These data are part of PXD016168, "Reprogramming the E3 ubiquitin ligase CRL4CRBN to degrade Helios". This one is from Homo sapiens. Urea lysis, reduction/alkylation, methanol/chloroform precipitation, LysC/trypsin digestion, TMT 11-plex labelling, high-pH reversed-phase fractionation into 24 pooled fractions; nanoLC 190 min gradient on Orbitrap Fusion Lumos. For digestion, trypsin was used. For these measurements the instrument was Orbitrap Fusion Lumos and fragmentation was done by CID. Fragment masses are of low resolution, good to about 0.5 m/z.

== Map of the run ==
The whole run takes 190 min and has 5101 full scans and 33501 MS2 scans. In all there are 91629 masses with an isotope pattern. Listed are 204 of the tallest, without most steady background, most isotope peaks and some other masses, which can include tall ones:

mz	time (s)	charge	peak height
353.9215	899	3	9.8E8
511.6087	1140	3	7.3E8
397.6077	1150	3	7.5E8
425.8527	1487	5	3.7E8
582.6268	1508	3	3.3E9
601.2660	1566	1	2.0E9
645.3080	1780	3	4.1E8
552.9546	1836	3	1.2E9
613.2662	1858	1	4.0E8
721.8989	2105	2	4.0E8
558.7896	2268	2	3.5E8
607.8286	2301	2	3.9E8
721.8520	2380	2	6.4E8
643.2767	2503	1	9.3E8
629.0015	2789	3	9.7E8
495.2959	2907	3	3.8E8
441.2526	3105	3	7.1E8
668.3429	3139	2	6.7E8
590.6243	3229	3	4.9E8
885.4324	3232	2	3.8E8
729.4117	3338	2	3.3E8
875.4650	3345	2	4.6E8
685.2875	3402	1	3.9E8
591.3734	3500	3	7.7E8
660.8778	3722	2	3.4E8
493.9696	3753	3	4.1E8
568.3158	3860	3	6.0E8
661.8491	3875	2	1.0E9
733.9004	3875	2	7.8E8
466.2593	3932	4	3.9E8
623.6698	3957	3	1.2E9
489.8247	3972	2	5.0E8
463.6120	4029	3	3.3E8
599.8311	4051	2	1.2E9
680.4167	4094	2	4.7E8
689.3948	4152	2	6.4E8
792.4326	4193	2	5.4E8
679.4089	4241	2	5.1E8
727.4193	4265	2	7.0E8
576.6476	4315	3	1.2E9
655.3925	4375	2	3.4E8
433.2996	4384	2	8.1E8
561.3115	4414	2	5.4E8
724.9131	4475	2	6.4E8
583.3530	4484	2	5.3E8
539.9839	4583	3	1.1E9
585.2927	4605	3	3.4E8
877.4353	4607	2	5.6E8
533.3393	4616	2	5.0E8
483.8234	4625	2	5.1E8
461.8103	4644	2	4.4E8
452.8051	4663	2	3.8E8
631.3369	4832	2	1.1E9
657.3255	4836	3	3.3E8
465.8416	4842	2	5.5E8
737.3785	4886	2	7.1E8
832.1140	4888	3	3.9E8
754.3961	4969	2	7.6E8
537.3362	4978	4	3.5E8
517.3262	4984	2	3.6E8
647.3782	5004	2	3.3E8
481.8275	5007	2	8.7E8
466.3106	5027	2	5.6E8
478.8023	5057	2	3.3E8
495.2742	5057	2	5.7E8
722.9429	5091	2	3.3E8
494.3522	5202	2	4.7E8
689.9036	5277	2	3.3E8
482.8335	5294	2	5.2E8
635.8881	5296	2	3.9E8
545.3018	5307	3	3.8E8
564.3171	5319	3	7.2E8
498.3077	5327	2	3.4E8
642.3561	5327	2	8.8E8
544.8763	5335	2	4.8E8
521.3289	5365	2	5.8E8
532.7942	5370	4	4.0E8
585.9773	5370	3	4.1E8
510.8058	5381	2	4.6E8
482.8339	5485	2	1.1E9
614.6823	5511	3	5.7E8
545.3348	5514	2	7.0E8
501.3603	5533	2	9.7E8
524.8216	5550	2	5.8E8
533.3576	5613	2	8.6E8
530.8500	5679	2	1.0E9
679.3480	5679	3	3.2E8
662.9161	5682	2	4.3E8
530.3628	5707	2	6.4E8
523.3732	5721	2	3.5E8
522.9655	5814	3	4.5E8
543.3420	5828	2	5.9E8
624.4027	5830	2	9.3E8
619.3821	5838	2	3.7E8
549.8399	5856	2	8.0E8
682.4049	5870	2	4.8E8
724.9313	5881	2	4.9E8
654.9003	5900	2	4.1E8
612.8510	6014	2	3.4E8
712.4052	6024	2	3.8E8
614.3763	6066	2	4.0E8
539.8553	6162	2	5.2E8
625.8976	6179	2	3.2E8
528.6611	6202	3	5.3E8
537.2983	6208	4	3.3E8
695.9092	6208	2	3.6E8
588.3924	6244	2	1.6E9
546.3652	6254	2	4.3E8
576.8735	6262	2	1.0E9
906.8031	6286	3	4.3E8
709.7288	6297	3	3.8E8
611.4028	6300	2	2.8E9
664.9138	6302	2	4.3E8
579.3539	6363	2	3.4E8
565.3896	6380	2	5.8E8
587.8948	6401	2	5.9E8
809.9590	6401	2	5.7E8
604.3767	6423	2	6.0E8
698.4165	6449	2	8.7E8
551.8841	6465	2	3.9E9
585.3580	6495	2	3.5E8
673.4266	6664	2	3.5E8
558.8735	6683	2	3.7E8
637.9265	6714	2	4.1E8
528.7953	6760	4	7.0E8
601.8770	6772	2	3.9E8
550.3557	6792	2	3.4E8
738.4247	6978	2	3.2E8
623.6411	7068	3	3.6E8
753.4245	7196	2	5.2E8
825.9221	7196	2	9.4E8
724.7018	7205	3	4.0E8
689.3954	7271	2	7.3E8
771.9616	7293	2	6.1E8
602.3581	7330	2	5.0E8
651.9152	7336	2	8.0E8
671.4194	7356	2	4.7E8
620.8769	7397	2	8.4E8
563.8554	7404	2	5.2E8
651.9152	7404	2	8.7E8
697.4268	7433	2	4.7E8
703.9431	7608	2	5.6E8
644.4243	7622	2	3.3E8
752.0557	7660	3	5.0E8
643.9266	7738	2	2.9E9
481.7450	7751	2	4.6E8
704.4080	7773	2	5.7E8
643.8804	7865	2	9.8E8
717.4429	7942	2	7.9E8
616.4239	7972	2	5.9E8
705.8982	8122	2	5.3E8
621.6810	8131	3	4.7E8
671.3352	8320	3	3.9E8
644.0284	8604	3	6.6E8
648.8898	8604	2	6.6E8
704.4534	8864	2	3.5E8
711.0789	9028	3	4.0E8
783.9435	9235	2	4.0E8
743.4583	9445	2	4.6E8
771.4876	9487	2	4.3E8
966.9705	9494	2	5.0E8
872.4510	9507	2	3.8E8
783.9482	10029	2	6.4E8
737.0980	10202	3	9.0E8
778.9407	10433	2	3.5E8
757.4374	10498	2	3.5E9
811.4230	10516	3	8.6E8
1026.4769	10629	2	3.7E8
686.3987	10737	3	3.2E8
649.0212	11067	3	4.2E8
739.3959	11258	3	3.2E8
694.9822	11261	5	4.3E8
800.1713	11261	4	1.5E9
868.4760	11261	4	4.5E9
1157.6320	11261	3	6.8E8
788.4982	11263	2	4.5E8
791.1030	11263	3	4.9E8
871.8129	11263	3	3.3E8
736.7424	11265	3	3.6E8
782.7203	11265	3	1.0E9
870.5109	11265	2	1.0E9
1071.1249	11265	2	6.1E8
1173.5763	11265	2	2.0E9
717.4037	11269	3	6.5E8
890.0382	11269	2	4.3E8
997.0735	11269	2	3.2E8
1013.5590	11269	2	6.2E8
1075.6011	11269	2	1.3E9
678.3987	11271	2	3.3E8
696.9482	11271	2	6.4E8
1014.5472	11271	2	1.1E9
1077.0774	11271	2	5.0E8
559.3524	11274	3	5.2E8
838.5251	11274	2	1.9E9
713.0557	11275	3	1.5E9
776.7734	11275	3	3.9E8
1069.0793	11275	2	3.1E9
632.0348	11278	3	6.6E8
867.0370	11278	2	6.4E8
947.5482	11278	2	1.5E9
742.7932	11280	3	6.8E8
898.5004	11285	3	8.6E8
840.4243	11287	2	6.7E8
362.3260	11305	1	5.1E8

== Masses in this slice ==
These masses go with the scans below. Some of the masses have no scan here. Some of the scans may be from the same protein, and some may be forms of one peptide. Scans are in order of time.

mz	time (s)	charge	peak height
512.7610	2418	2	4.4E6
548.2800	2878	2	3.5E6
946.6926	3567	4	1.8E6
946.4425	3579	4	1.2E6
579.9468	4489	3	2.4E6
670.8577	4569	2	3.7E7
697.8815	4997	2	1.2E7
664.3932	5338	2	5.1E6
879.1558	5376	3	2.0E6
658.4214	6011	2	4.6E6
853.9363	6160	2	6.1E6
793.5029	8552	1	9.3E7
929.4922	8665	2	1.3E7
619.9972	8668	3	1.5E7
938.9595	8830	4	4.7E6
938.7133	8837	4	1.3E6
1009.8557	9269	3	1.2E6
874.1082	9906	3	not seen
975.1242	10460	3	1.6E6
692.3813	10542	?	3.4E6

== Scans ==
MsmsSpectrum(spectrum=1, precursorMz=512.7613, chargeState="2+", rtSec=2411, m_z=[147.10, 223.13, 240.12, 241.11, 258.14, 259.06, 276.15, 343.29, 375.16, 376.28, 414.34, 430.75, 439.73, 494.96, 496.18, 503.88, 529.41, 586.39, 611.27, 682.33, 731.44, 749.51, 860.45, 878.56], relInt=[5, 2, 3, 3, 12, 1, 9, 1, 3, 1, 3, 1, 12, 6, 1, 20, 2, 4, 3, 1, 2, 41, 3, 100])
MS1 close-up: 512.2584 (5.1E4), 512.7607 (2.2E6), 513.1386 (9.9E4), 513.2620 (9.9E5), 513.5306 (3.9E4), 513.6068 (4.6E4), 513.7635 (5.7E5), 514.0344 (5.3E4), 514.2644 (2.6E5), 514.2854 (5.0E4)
Peak assignments: 147.10 y1, 258.14 y2-H2O, 276.15 y2, 343.29 b1, 414.34 b2, 503.88 precursor-H2O++, 529.41 b3, 586.39 b4, 611.27 y5, 682.33 y6, 731.44 b5-H2O, 749.51 b5, 860.45 b6-H2O, 878.56 b6
Likeliest peptide: (tmt)-IADGYEQ (near certain, 99%)
From: T-complex protein 1 subunit epsilon (CCT5, P48643)

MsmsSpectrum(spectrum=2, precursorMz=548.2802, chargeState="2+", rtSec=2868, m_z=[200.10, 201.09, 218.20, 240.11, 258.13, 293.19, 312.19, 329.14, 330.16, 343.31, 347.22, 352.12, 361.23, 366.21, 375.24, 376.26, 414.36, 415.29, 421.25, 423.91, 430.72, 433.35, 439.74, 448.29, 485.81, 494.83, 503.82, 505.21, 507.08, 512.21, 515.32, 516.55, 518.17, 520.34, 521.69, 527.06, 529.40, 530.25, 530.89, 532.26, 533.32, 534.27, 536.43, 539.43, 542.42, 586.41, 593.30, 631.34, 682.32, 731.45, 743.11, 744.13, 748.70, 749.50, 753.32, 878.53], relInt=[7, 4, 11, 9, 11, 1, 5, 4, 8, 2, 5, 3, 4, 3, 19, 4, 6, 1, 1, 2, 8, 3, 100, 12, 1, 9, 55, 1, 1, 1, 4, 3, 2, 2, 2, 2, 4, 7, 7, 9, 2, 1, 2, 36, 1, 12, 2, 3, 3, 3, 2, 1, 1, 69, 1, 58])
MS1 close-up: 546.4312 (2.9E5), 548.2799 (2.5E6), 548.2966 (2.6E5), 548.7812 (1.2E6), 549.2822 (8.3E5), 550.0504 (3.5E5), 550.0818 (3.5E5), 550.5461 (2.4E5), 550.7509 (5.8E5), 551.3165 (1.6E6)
Against scan 1, this peptide measures about 71.04 Da heavier. Shared peaks include scan 1's b1, b2, b3, b4, b5 and b6. Moved by the same mass: that scan's y1 to 218.20 (y2 here), y2 to 347.22 (y3 here), y5 to 682.32 (y6 here).
Peak assignments: 200.10 y2-H2O, 218.20 y2, 329.14 y3-H2O, 330.16 y3-NH3, 343.31 b1, 347.22 y3, 414.36 b2, 415.29 b2 M+1, 529.40 b3, 539.43 precursor-H2O++, 586.41 b4, 682.32 y6, 731.45 b5-H2O, 749.50 b5, 878.53 b6
Likeliest peptide: (tmt)-IADGYEQA (near certain, 99%)
From: T-complex protein 1 subunit epsilon (CCT5, P48643)

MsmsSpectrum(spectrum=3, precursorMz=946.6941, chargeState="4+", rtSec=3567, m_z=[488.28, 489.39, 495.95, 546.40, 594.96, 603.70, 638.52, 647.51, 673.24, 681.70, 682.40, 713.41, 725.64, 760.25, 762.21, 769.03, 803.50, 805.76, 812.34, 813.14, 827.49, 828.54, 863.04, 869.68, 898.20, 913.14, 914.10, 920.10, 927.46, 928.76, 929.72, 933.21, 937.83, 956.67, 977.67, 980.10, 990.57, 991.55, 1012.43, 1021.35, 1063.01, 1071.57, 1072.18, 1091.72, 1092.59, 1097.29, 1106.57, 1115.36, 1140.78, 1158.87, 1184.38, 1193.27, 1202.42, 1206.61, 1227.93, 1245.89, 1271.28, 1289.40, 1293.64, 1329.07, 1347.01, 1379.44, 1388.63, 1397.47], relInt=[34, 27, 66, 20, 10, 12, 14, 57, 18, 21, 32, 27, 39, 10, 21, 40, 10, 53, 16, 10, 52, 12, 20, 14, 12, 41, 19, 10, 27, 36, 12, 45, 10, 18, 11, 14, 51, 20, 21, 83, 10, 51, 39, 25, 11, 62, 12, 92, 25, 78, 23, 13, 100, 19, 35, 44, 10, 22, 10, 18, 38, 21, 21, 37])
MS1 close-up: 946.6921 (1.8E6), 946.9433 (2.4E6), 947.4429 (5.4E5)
Peak assignments: 488.28 b2, 682.40 y6, 713.41 b4, 827.49 b5, 828.54 b5 M+1, 869.68 y16++, 913.14 y17++, 956.67 y18++, 977.67 y9, 980.10 b16++, 990.57 b6, 991.55 b6 M+1, 1021.35 y19++, 1071.57 y20++, 1115.36 y21++, 1158.87 y22++, 1193.27 y23-H2O++, 1202.42 y23++, 1206.61 b8, 1245.89 y24++, 1289.40 y25++, 1293.64 b9, 1347.01 y26++, 1397.47 y27++
Likeliest peptide: (tmt)-EEPQNYTDSSSSSTESSQSSQDSQPVVHVIASR selected as M+1 (very likely, 95%)
From: BRCA2-interacting transcriptional repressor EMSY (EMSY, Q7Z589)

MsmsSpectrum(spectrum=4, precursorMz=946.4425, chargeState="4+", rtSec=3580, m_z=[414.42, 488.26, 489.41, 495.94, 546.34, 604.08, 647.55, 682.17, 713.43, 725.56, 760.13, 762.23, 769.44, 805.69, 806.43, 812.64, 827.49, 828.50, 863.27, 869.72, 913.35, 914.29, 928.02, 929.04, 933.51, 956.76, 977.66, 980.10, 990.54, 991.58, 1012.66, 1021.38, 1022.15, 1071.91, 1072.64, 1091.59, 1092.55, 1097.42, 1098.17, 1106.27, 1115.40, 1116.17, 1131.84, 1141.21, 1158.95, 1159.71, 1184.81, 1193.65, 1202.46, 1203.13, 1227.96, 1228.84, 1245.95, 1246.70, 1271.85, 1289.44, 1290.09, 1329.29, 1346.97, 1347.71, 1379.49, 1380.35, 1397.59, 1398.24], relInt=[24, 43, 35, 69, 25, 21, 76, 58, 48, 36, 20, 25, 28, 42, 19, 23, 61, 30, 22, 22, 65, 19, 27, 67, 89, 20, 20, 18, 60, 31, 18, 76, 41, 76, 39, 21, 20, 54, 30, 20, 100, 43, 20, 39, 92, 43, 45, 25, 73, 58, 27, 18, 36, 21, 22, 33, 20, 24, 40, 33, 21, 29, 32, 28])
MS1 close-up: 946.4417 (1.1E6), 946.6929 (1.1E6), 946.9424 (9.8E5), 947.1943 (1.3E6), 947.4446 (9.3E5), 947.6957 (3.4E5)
Peak assignments: 414.42 b5++, 488.26 b2, 546.34 b7++, 713.43 b4, 762.23 y14++, 805.69 y15++, 827.49 b5, 828.50 b5 M+1, 869.72 y16++, 913.35 y17++, 956.76 y18++, 977.66 y9, 980.10 b16++, 990.54 b6, 991.58 b6 M+1, 1021.38 y19++, 1071.91 y20++, 1091.59 b7, 1106.27 y21-H2O++, 1115.40 y21++, 1158.95 y22++, 1202.46 y23++, 1245.95 y24++, 1289.44 y25++, 1346.97 y26++, 1397.59 y27++
Likeliest peptide: (tmt)-EEPQNYTDSSSSSTESSQSSQDSQPVVHVIASR (near certain, 99%)
From: BRCA2-interacting transcriptional repressor EMSY (EMSY, Q7Z589)

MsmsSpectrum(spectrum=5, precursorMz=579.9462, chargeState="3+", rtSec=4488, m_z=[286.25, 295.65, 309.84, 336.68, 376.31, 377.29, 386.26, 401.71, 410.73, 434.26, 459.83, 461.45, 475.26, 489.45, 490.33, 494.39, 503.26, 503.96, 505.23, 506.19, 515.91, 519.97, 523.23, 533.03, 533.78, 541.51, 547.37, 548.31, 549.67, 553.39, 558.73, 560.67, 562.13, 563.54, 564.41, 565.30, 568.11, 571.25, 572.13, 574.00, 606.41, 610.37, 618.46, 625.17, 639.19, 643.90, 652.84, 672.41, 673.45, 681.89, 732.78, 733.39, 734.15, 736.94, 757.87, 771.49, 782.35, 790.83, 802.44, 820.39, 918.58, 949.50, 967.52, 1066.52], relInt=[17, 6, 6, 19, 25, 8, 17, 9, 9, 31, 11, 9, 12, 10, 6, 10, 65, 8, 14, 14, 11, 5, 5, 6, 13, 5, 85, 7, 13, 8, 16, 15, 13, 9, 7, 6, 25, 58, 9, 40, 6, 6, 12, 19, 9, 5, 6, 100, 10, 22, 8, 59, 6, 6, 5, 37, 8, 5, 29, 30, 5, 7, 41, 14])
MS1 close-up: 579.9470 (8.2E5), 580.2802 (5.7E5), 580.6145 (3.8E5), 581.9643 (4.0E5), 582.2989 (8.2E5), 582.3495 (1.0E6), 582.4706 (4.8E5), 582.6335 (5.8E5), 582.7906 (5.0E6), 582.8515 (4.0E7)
Peak assignments: 286.25 y4++, 336.68 y5++, 386.26 y6++, 434.26 y3, 459.83 y7++, 475.26 b6-H2O++, 494.39 y8-H2O++, 503.26 y8++, 505.23 b2, 533.78 b7++, 553.39 y4-H2O, 560.67 y9++, 571.25 y4, 572.13 y4 M+1, 574.00 precursor-H2O+++, 618.46 b3, 643.90 b9-H2O++, 652.84 b9++, 672.41 y5, 673.45 y5 M+1, 732.78 b10++, 733.39 b4, 771.49 y6, 782.35 b11++, 802.44 b5-H2O, 820.39 b5, 918.58 y7, 949.50 b6-H2O, 967.52 b6, 1066.52 b7
Likeliest peptide: (tmt)-DC(cam)IDSFVTHC(cam)VR (near certain, 99%)
From: N-alpha-acetyltransferase 35, NatC auxiliary subunit (NAA35, Q5VZE5)

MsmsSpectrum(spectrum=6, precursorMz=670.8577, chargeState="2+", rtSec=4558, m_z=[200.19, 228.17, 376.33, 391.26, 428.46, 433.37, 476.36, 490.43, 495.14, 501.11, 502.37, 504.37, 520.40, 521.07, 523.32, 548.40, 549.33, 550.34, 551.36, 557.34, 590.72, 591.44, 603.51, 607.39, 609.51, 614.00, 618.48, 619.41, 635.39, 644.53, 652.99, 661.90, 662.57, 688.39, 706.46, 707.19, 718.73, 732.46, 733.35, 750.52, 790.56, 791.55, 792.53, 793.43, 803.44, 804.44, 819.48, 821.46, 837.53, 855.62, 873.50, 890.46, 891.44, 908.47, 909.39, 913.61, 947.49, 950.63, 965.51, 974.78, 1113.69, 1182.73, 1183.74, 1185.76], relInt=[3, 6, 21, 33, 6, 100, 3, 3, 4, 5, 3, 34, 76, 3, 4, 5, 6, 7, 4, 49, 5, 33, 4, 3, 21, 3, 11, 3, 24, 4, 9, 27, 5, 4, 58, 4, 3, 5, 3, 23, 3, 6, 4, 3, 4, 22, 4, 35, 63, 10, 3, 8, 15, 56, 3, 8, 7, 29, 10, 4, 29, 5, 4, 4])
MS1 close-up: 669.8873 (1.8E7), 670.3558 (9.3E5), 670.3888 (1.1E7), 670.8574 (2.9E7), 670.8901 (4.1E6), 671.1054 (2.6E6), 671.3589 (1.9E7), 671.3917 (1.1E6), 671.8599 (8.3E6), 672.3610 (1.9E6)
Peak assignments: 376.33 y1, 433.37 y2, 502.37 y3-H2O, 504.37 b2-H2O, 520.40 y3, 591.44 a3, 618.48 y4-NH3, 619.41 b3, 635.39 y4, 661.90 precursor-H2O++, 688.39 b4-H2O, 706.46 b4, 803.44 b5-H2O, 804.44 b5-NH3, 819.48 y6, 821.46 b5, 890.46 b6-H2O, 891.44 b6-NH3, 908.47 b6, 909.39 b6 M+1, 947.49 b7-H2O, 965.51 b7
Likeliest peptide: (tmt)-YEPSDSGK(tmt) (near certain, 98%)
From: 1-phosphatidylinositol 4,5-bisphosphate phosphodiesterase delta-4 (PLCD4, Q9BRC7)

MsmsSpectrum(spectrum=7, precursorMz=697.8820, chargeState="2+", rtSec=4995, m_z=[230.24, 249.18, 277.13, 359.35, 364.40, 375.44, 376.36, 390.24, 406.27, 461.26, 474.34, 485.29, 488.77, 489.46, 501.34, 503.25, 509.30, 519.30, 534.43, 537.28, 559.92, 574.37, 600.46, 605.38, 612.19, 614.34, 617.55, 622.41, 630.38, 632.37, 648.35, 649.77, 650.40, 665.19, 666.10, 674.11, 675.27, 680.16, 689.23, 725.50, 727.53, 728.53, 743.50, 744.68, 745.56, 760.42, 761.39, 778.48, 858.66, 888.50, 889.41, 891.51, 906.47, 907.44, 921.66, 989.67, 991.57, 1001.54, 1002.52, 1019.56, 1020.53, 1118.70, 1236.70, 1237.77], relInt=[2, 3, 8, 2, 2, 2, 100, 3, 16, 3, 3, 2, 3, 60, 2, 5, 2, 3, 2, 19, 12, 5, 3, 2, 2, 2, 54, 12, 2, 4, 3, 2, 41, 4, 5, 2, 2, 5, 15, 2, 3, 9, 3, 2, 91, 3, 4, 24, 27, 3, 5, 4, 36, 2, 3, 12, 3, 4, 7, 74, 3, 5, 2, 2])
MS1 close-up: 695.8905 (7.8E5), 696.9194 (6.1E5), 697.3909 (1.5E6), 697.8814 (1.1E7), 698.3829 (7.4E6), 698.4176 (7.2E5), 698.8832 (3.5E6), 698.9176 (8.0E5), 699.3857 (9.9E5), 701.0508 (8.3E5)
Peak assignments: 249.18 a2, 277.13 b2, 359.35 y1-NH3, 376.36 y1, 406.27 b3, 489.46 y2, 519.30 b4-H2O, 537.28 b4, 559.92 y7++, 600.46 y3-NH3, 617.55 y3, 622.41 a5, 632.37 b5-H2O, 650.40 b5, 689.23 precursor-H2O++, 727.53 y4-H2O, 728.53 y4-NH3, 745.56 y4, 760.42 b6-H2O, 761.39 b6-NH3, 778.48 b6, 858.66 y5, 888.50 b7-H2O, 889.41 b7-NH3, 906.47 b7, 907.44 b7 M+1, 989.67 y6, 991.57 a8, 1001.54 b8-H2O, 1002.52 b8-NH3, 1019.56 b8, 1020.53 b8 M+1, 1118.70 y7
Likeliest peptide: FEEMIQQIK(tmt) (near certain, 99%)
From: T-complex protein 1 subunit epsilon (CCT5, P48643)

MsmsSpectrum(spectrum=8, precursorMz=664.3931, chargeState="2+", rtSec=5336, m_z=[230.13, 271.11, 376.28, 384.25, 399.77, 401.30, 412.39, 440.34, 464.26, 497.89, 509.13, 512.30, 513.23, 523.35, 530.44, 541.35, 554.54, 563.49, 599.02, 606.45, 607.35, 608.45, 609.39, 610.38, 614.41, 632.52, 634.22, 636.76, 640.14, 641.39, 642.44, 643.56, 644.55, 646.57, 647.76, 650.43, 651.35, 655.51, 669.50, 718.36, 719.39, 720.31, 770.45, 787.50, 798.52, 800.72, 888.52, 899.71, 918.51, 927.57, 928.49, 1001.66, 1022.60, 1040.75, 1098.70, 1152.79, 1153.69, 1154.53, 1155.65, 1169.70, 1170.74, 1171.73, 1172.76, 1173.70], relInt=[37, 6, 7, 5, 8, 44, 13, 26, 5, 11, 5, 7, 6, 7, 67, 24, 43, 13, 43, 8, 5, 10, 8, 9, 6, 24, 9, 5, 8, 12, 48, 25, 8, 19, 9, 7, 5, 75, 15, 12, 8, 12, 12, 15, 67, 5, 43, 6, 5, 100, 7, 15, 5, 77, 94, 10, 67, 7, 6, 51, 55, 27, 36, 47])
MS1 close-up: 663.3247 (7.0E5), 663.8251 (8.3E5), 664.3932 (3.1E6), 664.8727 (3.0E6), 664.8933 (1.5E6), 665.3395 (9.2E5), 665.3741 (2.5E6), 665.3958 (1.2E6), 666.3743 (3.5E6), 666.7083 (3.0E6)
Peak assignments: 384.25 y3-NH3, 401.30 y3, 412.39 a2, 440.34 b2, 512.30 y4-H2O, 523.35 b3-H2O, 530.44 y4, 541.35 b3, 641.39 y5-H2O, 642.44 y5-NH3, 643.56 y5-NH3 M+1, 655.51 precursor-H2O++, 669.50 b4, 770.45 y6-NH3, 787.50 y6, 798.52 b5, 888.52 y7, 927.57 b6, 928.49 b6 M+1, 1001.66 y8, 1022.60 b7-H2O, 1040.75 b7, 1153.69 b8, 1154.53 b8 M+1
Likeliest peptide: (tmt)-PLTQEELLR (near certain, 99%)
From: Vacuolar protein sorting-associated protein 72 homolog (VPS72, Q15906)

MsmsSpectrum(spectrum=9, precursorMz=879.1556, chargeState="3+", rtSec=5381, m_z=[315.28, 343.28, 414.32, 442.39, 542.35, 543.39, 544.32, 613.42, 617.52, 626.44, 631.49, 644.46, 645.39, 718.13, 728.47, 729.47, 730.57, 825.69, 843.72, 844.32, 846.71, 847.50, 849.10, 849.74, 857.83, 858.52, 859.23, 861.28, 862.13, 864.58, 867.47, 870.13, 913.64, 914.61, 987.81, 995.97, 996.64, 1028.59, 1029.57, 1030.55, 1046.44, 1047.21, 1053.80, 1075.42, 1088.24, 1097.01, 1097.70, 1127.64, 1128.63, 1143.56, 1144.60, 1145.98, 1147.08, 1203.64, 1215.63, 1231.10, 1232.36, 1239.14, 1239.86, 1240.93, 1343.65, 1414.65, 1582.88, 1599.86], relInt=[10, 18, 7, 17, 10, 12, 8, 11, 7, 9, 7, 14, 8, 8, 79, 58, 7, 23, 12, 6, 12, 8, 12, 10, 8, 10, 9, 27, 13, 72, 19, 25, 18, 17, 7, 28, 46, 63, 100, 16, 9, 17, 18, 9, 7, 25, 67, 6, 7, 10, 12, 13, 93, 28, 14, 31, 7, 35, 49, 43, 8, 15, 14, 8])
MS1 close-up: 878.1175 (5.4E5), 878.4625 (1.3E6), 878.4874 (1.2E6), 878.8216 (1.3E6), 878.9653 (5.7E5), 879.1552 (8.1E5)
Peak assignments: 315.28 a1, 343.28 b1, 442.39 b2, 543.39 b3, 626.44 b4-H2O, 644.46 b4, 718.13 y13++, 859.23 y16-H2O++, 861.28 b14++, 913.64 y9, 995.97 y19++, 1046.44 y20++, 1097.01 y21++, 1128.63 b9, 1145.98 y22++
Likeliest peptide: (tmt)-LVTTPTGTQATYTRPTVSPSIGR selected as M+2 (very likely, 85%); or something else (long shot, 15%)
From: BRCA2-interacting transcriptional repressor EMSY (EMSY, Q7Z589)

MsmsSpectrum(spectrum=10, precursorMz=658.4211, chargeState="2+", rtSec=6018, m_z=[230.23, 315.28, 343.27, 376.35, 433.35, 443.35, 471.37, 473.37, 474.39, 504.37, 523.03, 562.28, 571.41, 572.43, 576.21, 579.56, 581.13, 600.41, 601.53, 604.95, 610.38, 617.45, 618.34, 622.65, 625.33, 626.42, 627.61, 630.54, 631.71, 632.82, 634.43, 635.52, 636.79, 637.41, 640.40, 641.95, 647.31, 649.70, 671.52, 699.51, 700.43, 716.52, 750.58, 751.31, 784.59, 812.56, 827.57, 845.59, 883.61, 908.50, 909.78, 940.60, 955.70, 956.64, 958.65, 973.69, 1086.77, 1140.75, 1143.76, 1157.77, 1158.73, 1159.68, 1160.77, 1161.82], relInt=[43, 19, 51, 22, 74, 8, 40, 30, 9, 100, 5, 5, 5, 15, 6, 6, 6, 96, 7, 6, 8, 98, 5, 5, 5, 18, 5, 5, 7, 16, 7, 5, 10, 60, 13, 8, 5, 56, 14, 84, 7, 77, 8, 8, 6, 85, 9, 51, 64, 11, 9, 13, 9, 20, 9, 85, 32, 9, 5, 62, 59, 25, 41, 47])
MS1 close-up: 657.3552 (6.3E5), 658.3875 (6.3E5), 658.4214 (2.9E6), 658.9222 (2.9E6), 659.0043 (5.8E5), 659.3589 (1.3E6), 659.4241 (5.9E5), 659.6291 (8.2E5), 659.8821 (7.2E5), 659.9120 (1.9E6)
Peak assignments: 315.28 a1, 343.27 b1, 376.35 y1, 433.35 y2, 443.35 a2, 471.37 b2, 504.37 y3, 572.43 a3, 600.41 b3, 601.53 b3 M+1, 617.45 y4, 618.34 y4 M+1, 649.70 precursor-H2O++, 671.52 a4, 699.51 b4, 700.43 b4 M+1, 716.52 y5, 784.59 a5, 812.56 b5, 827.57 y6-H2O, 845.59 y6, 883.61 b6, 940.60 b7, 955.70 y7-H2O, 956.64 y7-NH3, 973.69 y7
Likeliest peptide: (tmt)-LQEVIAGK(tmt) (near certain, 99%)
From: Breast cancer metastasis-suppressor 1-like protein (BRMS1L, Q5PSV4)

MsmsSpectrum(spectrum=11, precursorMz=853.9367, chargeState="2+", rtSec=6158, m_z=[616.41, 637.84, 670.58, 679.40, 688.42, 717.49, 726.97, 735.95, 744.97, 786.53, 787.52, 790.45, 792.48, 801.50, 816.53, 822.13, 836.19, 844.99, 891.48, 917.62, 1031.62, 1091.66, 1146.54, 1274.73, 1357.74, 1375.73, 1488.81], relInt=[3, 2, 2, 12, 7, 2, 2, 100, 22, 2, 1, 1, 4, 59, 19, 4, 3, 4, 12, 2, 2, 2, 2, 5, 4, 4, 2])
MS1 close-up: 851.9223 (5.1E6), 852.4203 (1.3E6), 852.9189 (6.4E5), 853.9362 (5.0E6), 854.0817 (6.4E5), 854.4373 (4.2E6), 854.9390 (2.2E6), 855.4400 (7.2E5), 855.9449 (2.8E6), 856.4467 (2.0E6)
Peak assignments: 616.41 b4, 717.49 b5, 790.45 y8, 816.53 b6, 844.99 precursor-H2O++, 891.48 y9, 917.62 b7, 1031.62 b8, 1091.66 y11, 1146.54 b9, 1274.73 b11, 1357.74 b12-H2O, 1375.73 b12, 1488.81 b13
Likeliest peptide: (tmt)-DGDVTVTNDGATILS (near certain, 99%)
From: T-complex protein 1 subunit epsilon (CCT5, P48643)

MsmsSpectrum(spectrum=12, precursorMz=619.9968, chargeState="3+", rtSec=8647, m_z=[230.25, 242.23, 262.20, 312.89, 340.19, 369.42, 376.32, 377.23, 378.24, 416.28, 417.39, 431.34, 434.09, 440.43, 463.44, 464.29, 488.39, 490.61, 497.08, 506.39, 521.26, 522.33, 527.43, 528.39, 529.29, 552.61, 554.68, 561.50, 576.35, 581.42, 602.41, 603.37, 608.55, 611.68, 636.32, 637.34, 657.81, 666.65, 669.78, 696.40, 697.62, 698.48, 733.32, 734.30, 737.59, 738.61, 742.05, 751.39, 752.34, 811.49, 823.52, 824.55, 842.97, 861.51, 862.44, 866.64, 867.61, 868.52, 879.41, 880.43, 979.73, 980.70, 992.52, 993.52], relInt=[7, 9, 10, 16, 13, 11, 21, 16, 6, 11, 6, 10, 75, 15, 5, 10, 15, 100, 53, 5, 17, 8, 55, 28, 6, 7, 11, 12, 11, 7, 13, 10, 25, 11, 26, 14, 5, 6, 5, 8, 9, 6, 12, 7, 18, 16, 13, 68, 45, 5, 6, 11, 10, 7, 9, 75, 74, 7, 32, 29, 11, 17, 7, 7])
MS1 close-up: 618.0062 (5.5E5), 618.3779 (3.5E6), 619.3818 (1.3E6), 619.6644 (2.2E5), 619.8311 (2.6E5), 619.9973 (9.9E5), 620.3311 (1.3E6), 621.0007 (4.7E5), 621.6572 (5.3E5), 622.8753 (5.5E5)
Peak assignments: 262.20 y2, 376.32 y7++, 377.23 y3, 431.34 y8-H2O++, 440.43 y8++, 464.29 y4, 490.61 b7++, 497.08 y9++, 521.26 y5, 522.33 y5 M+1, 527.43 b3, 554.68 b8++, 561.50 y10++, 636.32 y6, 637.34 y6 M+1, 666.65 y12++, 737.59 b5, 751.39 y7, 866.64 b6, 879.41 y8, 979.73 b7, 992.52 y9
Likeliest peptide: (tmt)-ALLPLELQDDGSDSR (near certain, 99%)
From: Vacuolar protein sorting-associated protein 72 homolog (VPS72, Q15906)

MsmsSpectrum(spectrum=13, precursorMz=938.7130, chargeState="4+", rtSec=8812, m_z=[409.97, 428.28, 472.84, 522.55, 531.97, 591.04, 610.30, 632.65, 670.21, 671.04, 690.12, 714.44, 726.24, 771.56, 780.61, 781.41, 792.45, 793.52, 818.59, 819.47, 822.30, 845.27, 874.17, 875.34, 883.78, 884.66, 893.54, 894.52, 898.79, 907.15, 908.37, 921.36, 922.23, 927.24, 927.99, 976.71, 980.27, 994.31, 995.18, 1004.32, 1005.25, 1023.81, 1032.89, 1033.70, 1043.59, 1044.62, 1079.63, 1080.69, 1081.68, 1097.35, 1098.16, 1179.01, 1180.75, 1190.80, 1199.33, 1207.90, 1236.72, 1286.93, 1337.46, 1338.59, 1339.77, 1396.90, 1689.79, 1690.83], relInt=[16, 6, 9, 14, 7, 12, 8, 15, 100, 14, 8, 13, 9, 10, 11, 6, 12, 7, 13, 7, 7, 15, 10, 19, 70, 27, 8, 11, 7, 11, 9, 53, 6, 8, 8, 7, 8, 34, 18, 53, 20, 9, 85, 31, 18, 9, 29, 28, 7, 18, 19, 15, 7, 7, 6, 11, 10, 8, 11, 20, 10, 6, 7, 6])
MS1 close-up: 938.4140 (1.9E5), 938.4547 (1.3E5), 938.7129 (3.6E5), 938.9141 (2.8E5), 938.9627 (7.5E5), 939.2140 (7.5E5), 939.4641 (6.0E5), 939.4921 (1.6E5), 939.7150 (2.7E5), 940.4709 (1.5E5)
Peak assignments: 409.97 y8++, 522.55 y10++, 591.04 b9++, 670.21 y13++, 780.61 b12++, 792.45 b5, 793.52 b5 M+1, 818.59 y8, 819.47 y8 M+1, 883.78 y18++, 893.54 b6, 927.24 y19++, 994.31 b17++, 1004.32 y21++, 1032.89 y22++, 1043.59 y10, 1044.62 y10 M+1, 1079.63 b8, 1097.35 y23++, 1179.01 y24++, 1180.75 b9, 1207.90 b22++, 1286.93 y26++, 1337.46 y27++, 1338.59 y13, 1339.77 y13 M+1, 1396.90 b11
Likeliest peptide: (tmt)-SSFQITSVTTDYEGPGSPGASDPPTPQPPTGPPPR (very likely, 90%)
From: TSC22 domain family protein 4 (TSC22D4, Q9Y3Q8)

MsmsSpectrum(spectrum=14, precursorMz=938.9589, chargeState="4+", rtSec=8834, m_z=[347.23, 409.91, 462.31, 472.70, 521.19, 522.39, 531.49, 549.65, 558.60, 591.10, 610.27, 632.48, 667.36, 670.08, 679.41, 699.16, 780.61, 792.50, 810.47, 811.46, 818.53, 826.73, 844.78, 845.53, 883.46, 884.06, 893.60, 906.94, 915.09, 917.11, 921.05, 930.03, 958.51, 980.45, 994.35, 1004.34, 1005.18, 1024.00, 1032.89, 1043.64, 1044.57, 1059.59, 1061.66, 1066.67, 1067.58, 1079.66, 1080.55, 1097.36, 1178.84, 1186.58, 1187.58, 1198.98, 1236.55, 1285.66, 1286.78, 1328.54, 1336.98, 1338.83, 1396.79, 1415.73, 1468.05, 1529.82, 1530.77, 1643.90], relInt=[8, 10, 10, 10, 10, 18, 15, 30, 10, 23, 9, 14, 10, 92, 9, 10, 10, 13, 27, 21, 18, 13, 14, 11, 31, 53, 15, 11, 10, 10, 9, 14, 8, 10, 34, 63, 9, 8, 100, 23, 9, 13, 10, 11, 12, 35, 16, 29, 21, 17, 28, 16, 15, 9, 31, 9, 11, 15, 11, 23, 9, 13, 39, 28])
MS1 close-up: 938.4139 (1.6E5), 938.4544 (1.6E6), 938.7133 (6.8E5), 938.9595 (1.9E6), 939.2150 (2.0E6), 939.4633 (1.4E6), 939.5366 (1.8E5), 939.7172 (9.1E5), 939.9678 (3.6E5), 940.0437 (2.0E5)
Peak assignments: none
Likeliest peptide: no reliable match

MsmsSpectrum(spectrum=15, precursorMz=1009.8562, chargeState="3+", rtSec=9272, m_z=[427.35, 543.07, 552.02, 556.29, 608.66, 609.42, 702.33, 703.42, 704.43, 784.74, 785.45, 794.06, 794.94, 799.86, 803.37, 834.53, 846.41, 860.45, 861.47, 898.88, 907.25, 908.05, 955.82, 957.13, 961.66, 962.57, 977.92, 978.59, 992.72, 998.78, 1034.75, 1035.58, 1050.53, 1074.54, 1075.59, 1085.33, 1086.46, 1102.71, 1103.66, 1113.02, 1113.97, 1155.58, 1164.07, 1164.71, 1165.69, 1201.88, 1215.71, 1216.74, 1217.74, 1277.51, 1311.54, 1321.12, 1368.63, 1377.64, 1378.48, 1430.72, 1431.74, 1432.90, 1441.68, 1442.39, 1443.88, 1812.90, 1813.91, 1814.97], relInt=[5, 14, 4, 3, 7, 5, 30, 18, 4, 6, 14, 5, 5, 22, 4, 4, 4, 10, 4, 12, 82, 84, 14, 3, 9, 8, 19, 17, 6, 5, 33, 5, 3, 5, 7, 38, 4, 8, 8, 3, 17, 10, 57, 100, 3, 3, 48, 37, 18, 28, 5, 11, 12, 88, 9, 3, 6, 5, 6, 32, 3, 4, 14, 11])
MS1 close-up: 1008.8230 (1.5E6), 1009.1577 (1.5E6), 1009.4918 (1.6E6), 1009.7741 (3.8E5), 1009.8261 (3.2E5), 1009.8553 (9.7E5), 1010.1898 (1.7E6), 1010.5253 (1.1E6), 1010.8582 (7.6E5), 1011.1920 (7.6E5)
Peak assignments: 556.29 a3, 702.33 y6, 794.06 y14++, 799.86 b13++, 803.37 y7, 860.45 y8, 861.47 y8 M+1, 907.25 y16++, 961.66 y9, 977.92 b16++, 1074.54 y10, 1075.59 b18-H2O++, 1102.71 b9, 1113.02 b19++, 1155.58 y11-H2O, 1164.07 b20++, 1215.71 b10, 1216.74 b10 M+1, 1430.72 y13, 1441.68 b12, 1812.90 y16
Likeliest peptide: (tmt)-IQIASESSGIPERPC(cam)VLTGTPESIEQ (very likely, 90%)
From: Far upstream element-binding protein 3 (FUBP3, Q96I24)

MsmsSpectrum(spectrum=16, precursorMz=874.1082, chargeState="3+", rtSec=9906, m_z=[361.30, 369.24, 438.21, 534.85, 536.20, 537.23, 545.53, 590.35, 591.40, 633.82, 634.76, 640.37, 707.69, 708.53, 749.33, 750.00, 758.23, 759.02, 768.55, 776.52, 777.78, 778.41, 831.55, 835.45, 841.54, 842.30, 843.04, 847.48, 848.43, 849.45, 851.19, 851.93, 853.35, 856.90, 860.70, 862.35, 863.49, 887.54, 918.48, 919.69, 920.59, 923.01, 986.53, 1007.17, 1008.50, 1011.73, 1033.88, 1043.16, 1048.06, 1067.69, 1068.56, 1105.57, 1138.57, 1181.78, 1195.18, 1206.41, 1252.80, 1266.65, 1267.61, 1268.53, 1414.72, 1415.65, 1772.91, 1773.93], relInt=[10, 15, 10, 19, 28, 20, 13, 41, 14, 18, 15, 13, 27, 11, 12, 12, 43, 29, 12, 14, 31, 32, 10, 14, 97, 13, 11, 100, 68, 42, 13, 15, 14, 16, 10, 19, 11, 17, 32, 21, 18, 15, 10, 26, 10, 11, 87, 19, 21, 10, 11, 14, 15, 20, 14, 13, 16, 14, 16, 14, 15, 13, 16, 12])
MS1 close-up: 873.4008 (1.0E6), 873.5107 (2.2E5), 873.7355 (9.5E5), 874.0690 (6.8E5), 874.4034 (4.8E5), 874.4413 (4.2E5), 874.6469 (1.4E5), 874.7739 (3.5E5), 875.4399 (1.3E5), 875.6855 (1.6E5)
Peak assignments: 361.30 y3, 590.35 y5, 591.40 y5 M+1, 749.33 b12++, 776.52 y7, 777.78 b13++, 923.01 b16++, 1007.17 b18-H2O++, 1011.73 b7, 1067.69 y10, 1068.56 b8, 1181.78 b9, 1195.18 b21++, 1252.80 b10
Likeliest peptide: (tmt)-ILANLEQGLAEDGGM(ox)SSVTQEGR (very likely, 90%)
From: Trafficking protein particle complex subunit 12 (TRAPPC12, Q8WVT3)

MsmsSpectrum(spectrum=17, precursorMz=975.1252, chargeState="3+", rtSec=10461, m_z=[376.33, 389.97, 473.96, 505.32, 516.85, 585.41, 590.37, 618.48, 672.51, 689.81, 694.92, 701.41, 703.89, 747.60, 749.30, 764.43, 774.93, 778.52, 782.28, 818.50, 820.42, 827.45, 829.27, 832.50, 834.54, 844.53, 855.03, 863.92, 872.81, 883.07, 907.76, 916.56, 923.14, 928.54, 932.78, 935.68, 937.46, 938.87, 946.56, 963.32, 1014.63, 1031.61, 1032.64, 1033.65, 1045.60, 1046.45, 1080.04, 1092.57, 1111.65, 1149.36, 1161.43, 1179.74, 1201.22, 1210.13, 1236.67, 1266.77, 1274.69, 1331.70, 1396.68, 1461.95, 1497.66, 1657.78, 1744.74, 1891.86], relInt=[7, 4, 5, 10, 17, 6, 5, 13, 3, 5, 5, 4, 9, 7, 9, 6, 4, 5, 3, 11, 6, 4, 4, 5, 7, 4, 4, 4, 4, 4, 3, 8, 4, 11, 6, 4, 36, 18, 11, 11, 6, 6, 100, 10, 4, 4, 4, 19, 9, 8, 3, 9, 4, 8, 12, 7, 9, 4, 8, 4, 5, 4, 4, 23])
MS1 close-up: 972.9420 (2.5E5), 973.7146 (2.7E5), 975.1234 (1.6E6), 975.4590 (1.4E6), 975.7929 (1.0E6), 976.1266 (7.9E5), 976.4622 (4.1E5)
Peak assignments: 376.33 y1, 505.32 y2, 516.85 y7++, 585.41 b3, 590.37 y8++, 618.48 y3, 672.51 b4, 747.60 y4, 749.30 b11++, 764.43 y11++, 820.42 b12-H2O++, 832.50 b5, 834.54 y5, 844.53 y12++, 863.92 b13-H2O++, 916.56 y14++, 935.68 y6, 937.46 b14-H2O++, 946.56 b14++, 1014.63 y7-H2O, 1032.64 y7, 1033.65 y7 M+1, 1045.60 b16++, 1046.45 y16++, 1080.04 b17-H2O++, 1092.57 b7, 1179.74 y8, 1201.22 b19-H2O++, 1210.13 b19++, 1236.67 b9, 1266.77 y9, 1274.69 b20++, 1396.68 b10, 1497.66 b11, 1657.78 b12, 1744.74 b13, 1891.86 b14
Likeliest peptide: (tmt)-LELSC(cam)MEGSC(cam)TC(cam)SFPTSELEK(tmt) (near certain, 99%)
From: E3 ubiquitin-protein ligase RNF216 (RNF216, Q9NWF9)

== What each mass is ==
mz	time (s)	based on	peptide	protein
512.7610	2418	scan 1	(tmt)-IADGYEQ	CCT5
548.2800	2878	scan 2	(tmt)-IADGYEQA	CCT5
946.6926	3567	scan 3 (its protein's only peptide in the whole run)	(tmt)-EEPQNYTDSSSSSTESSQSSQDSQPVVHVIASR selected as M+1	EMSY (rests on one peptide)
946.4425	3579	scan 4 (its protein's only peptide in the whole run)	(tmt)-EEPQNYTDSSSSSTESSQSSQDSQPVVHVIASR	EMSY (rests on one peptide)
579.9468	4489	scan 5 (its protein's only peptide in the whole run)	(tmt)-DC(cam)IDSFVTHC(cam)VR	NAA35 (rests on one peptide)
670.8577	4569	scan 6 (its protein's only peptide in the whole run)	(tmt)-YEPSDSGK(tmt)	PLCD4 (rests on one peptide)
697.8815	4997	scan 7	FEEMIQQIK(tmt)	CCT5
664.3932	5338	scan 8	(tmt)-PLTQEELLR	VPS72
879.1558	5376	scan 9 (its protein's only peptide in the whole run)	(tmt)-LVTTPTGTQATYTRPTVSPSIGR selected as M+2	EMSY (rests on one peptide)
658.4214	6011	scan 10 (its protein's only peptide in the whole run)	(tmt)-LQEVIAGK(tmt)	BRMS1L (rests on one peptide)
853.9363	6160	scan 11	(tmt)-DGDVTVTNDGATILS	CCT5
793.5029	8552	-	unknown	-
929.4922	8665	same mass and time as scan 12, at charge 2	(tmt)-ALLPLELQDDGSDSR	VPS72
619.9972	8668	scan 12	(tmt)-ALLPLELQDDGSDSR	VPS72
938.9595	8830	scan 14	unknown	-
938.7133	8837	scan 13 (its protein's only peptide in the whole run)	(tmt)-SSFQITSVTTDYEGPGSPGASDPPTPQPPTGPPPR	TSC22D4 (rests on one peptide)
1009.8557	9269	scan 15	(tmt)-IQIASESSGIPERPC(cam)VLTGTPESIEQ	FUBP3
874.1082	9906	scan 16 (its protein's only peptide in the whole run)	(tmt)-ILANLEQGLAEDGGM(ox)SSVTQEGR	TRAPPC12 (rests on one peptide)
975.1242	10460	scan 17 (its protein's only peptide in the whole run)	(tmt)-LELSC(cam)MEGSC(cam)TC(cam)SFPTSELEK(tmt)	RNF216 (rests on one peptide)
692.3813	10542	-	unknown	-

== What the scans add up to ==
- Scans 1, 2, 7 and 11: 4 peptides of T-complex protein 1 subunit epsilon (CCT5, P48643). These scans cover residues 65-79, 133-140 and 285-293 of its 541 residues.
- Scans 3, 4 and 9: 2 peptides of BRCA2-interacting transcriptional repressor EMSY (EMSY, Q7Z589). These scans cover residues 499-521 and 711-743 of its 1322 residues.
- Scans 8 and 12: 2 peptides of Vacuolar protein sorting-associated protein 72 homolog (VPS72, Q15906). These scans cover residues 116-130 and 166-174 of its 364 residues.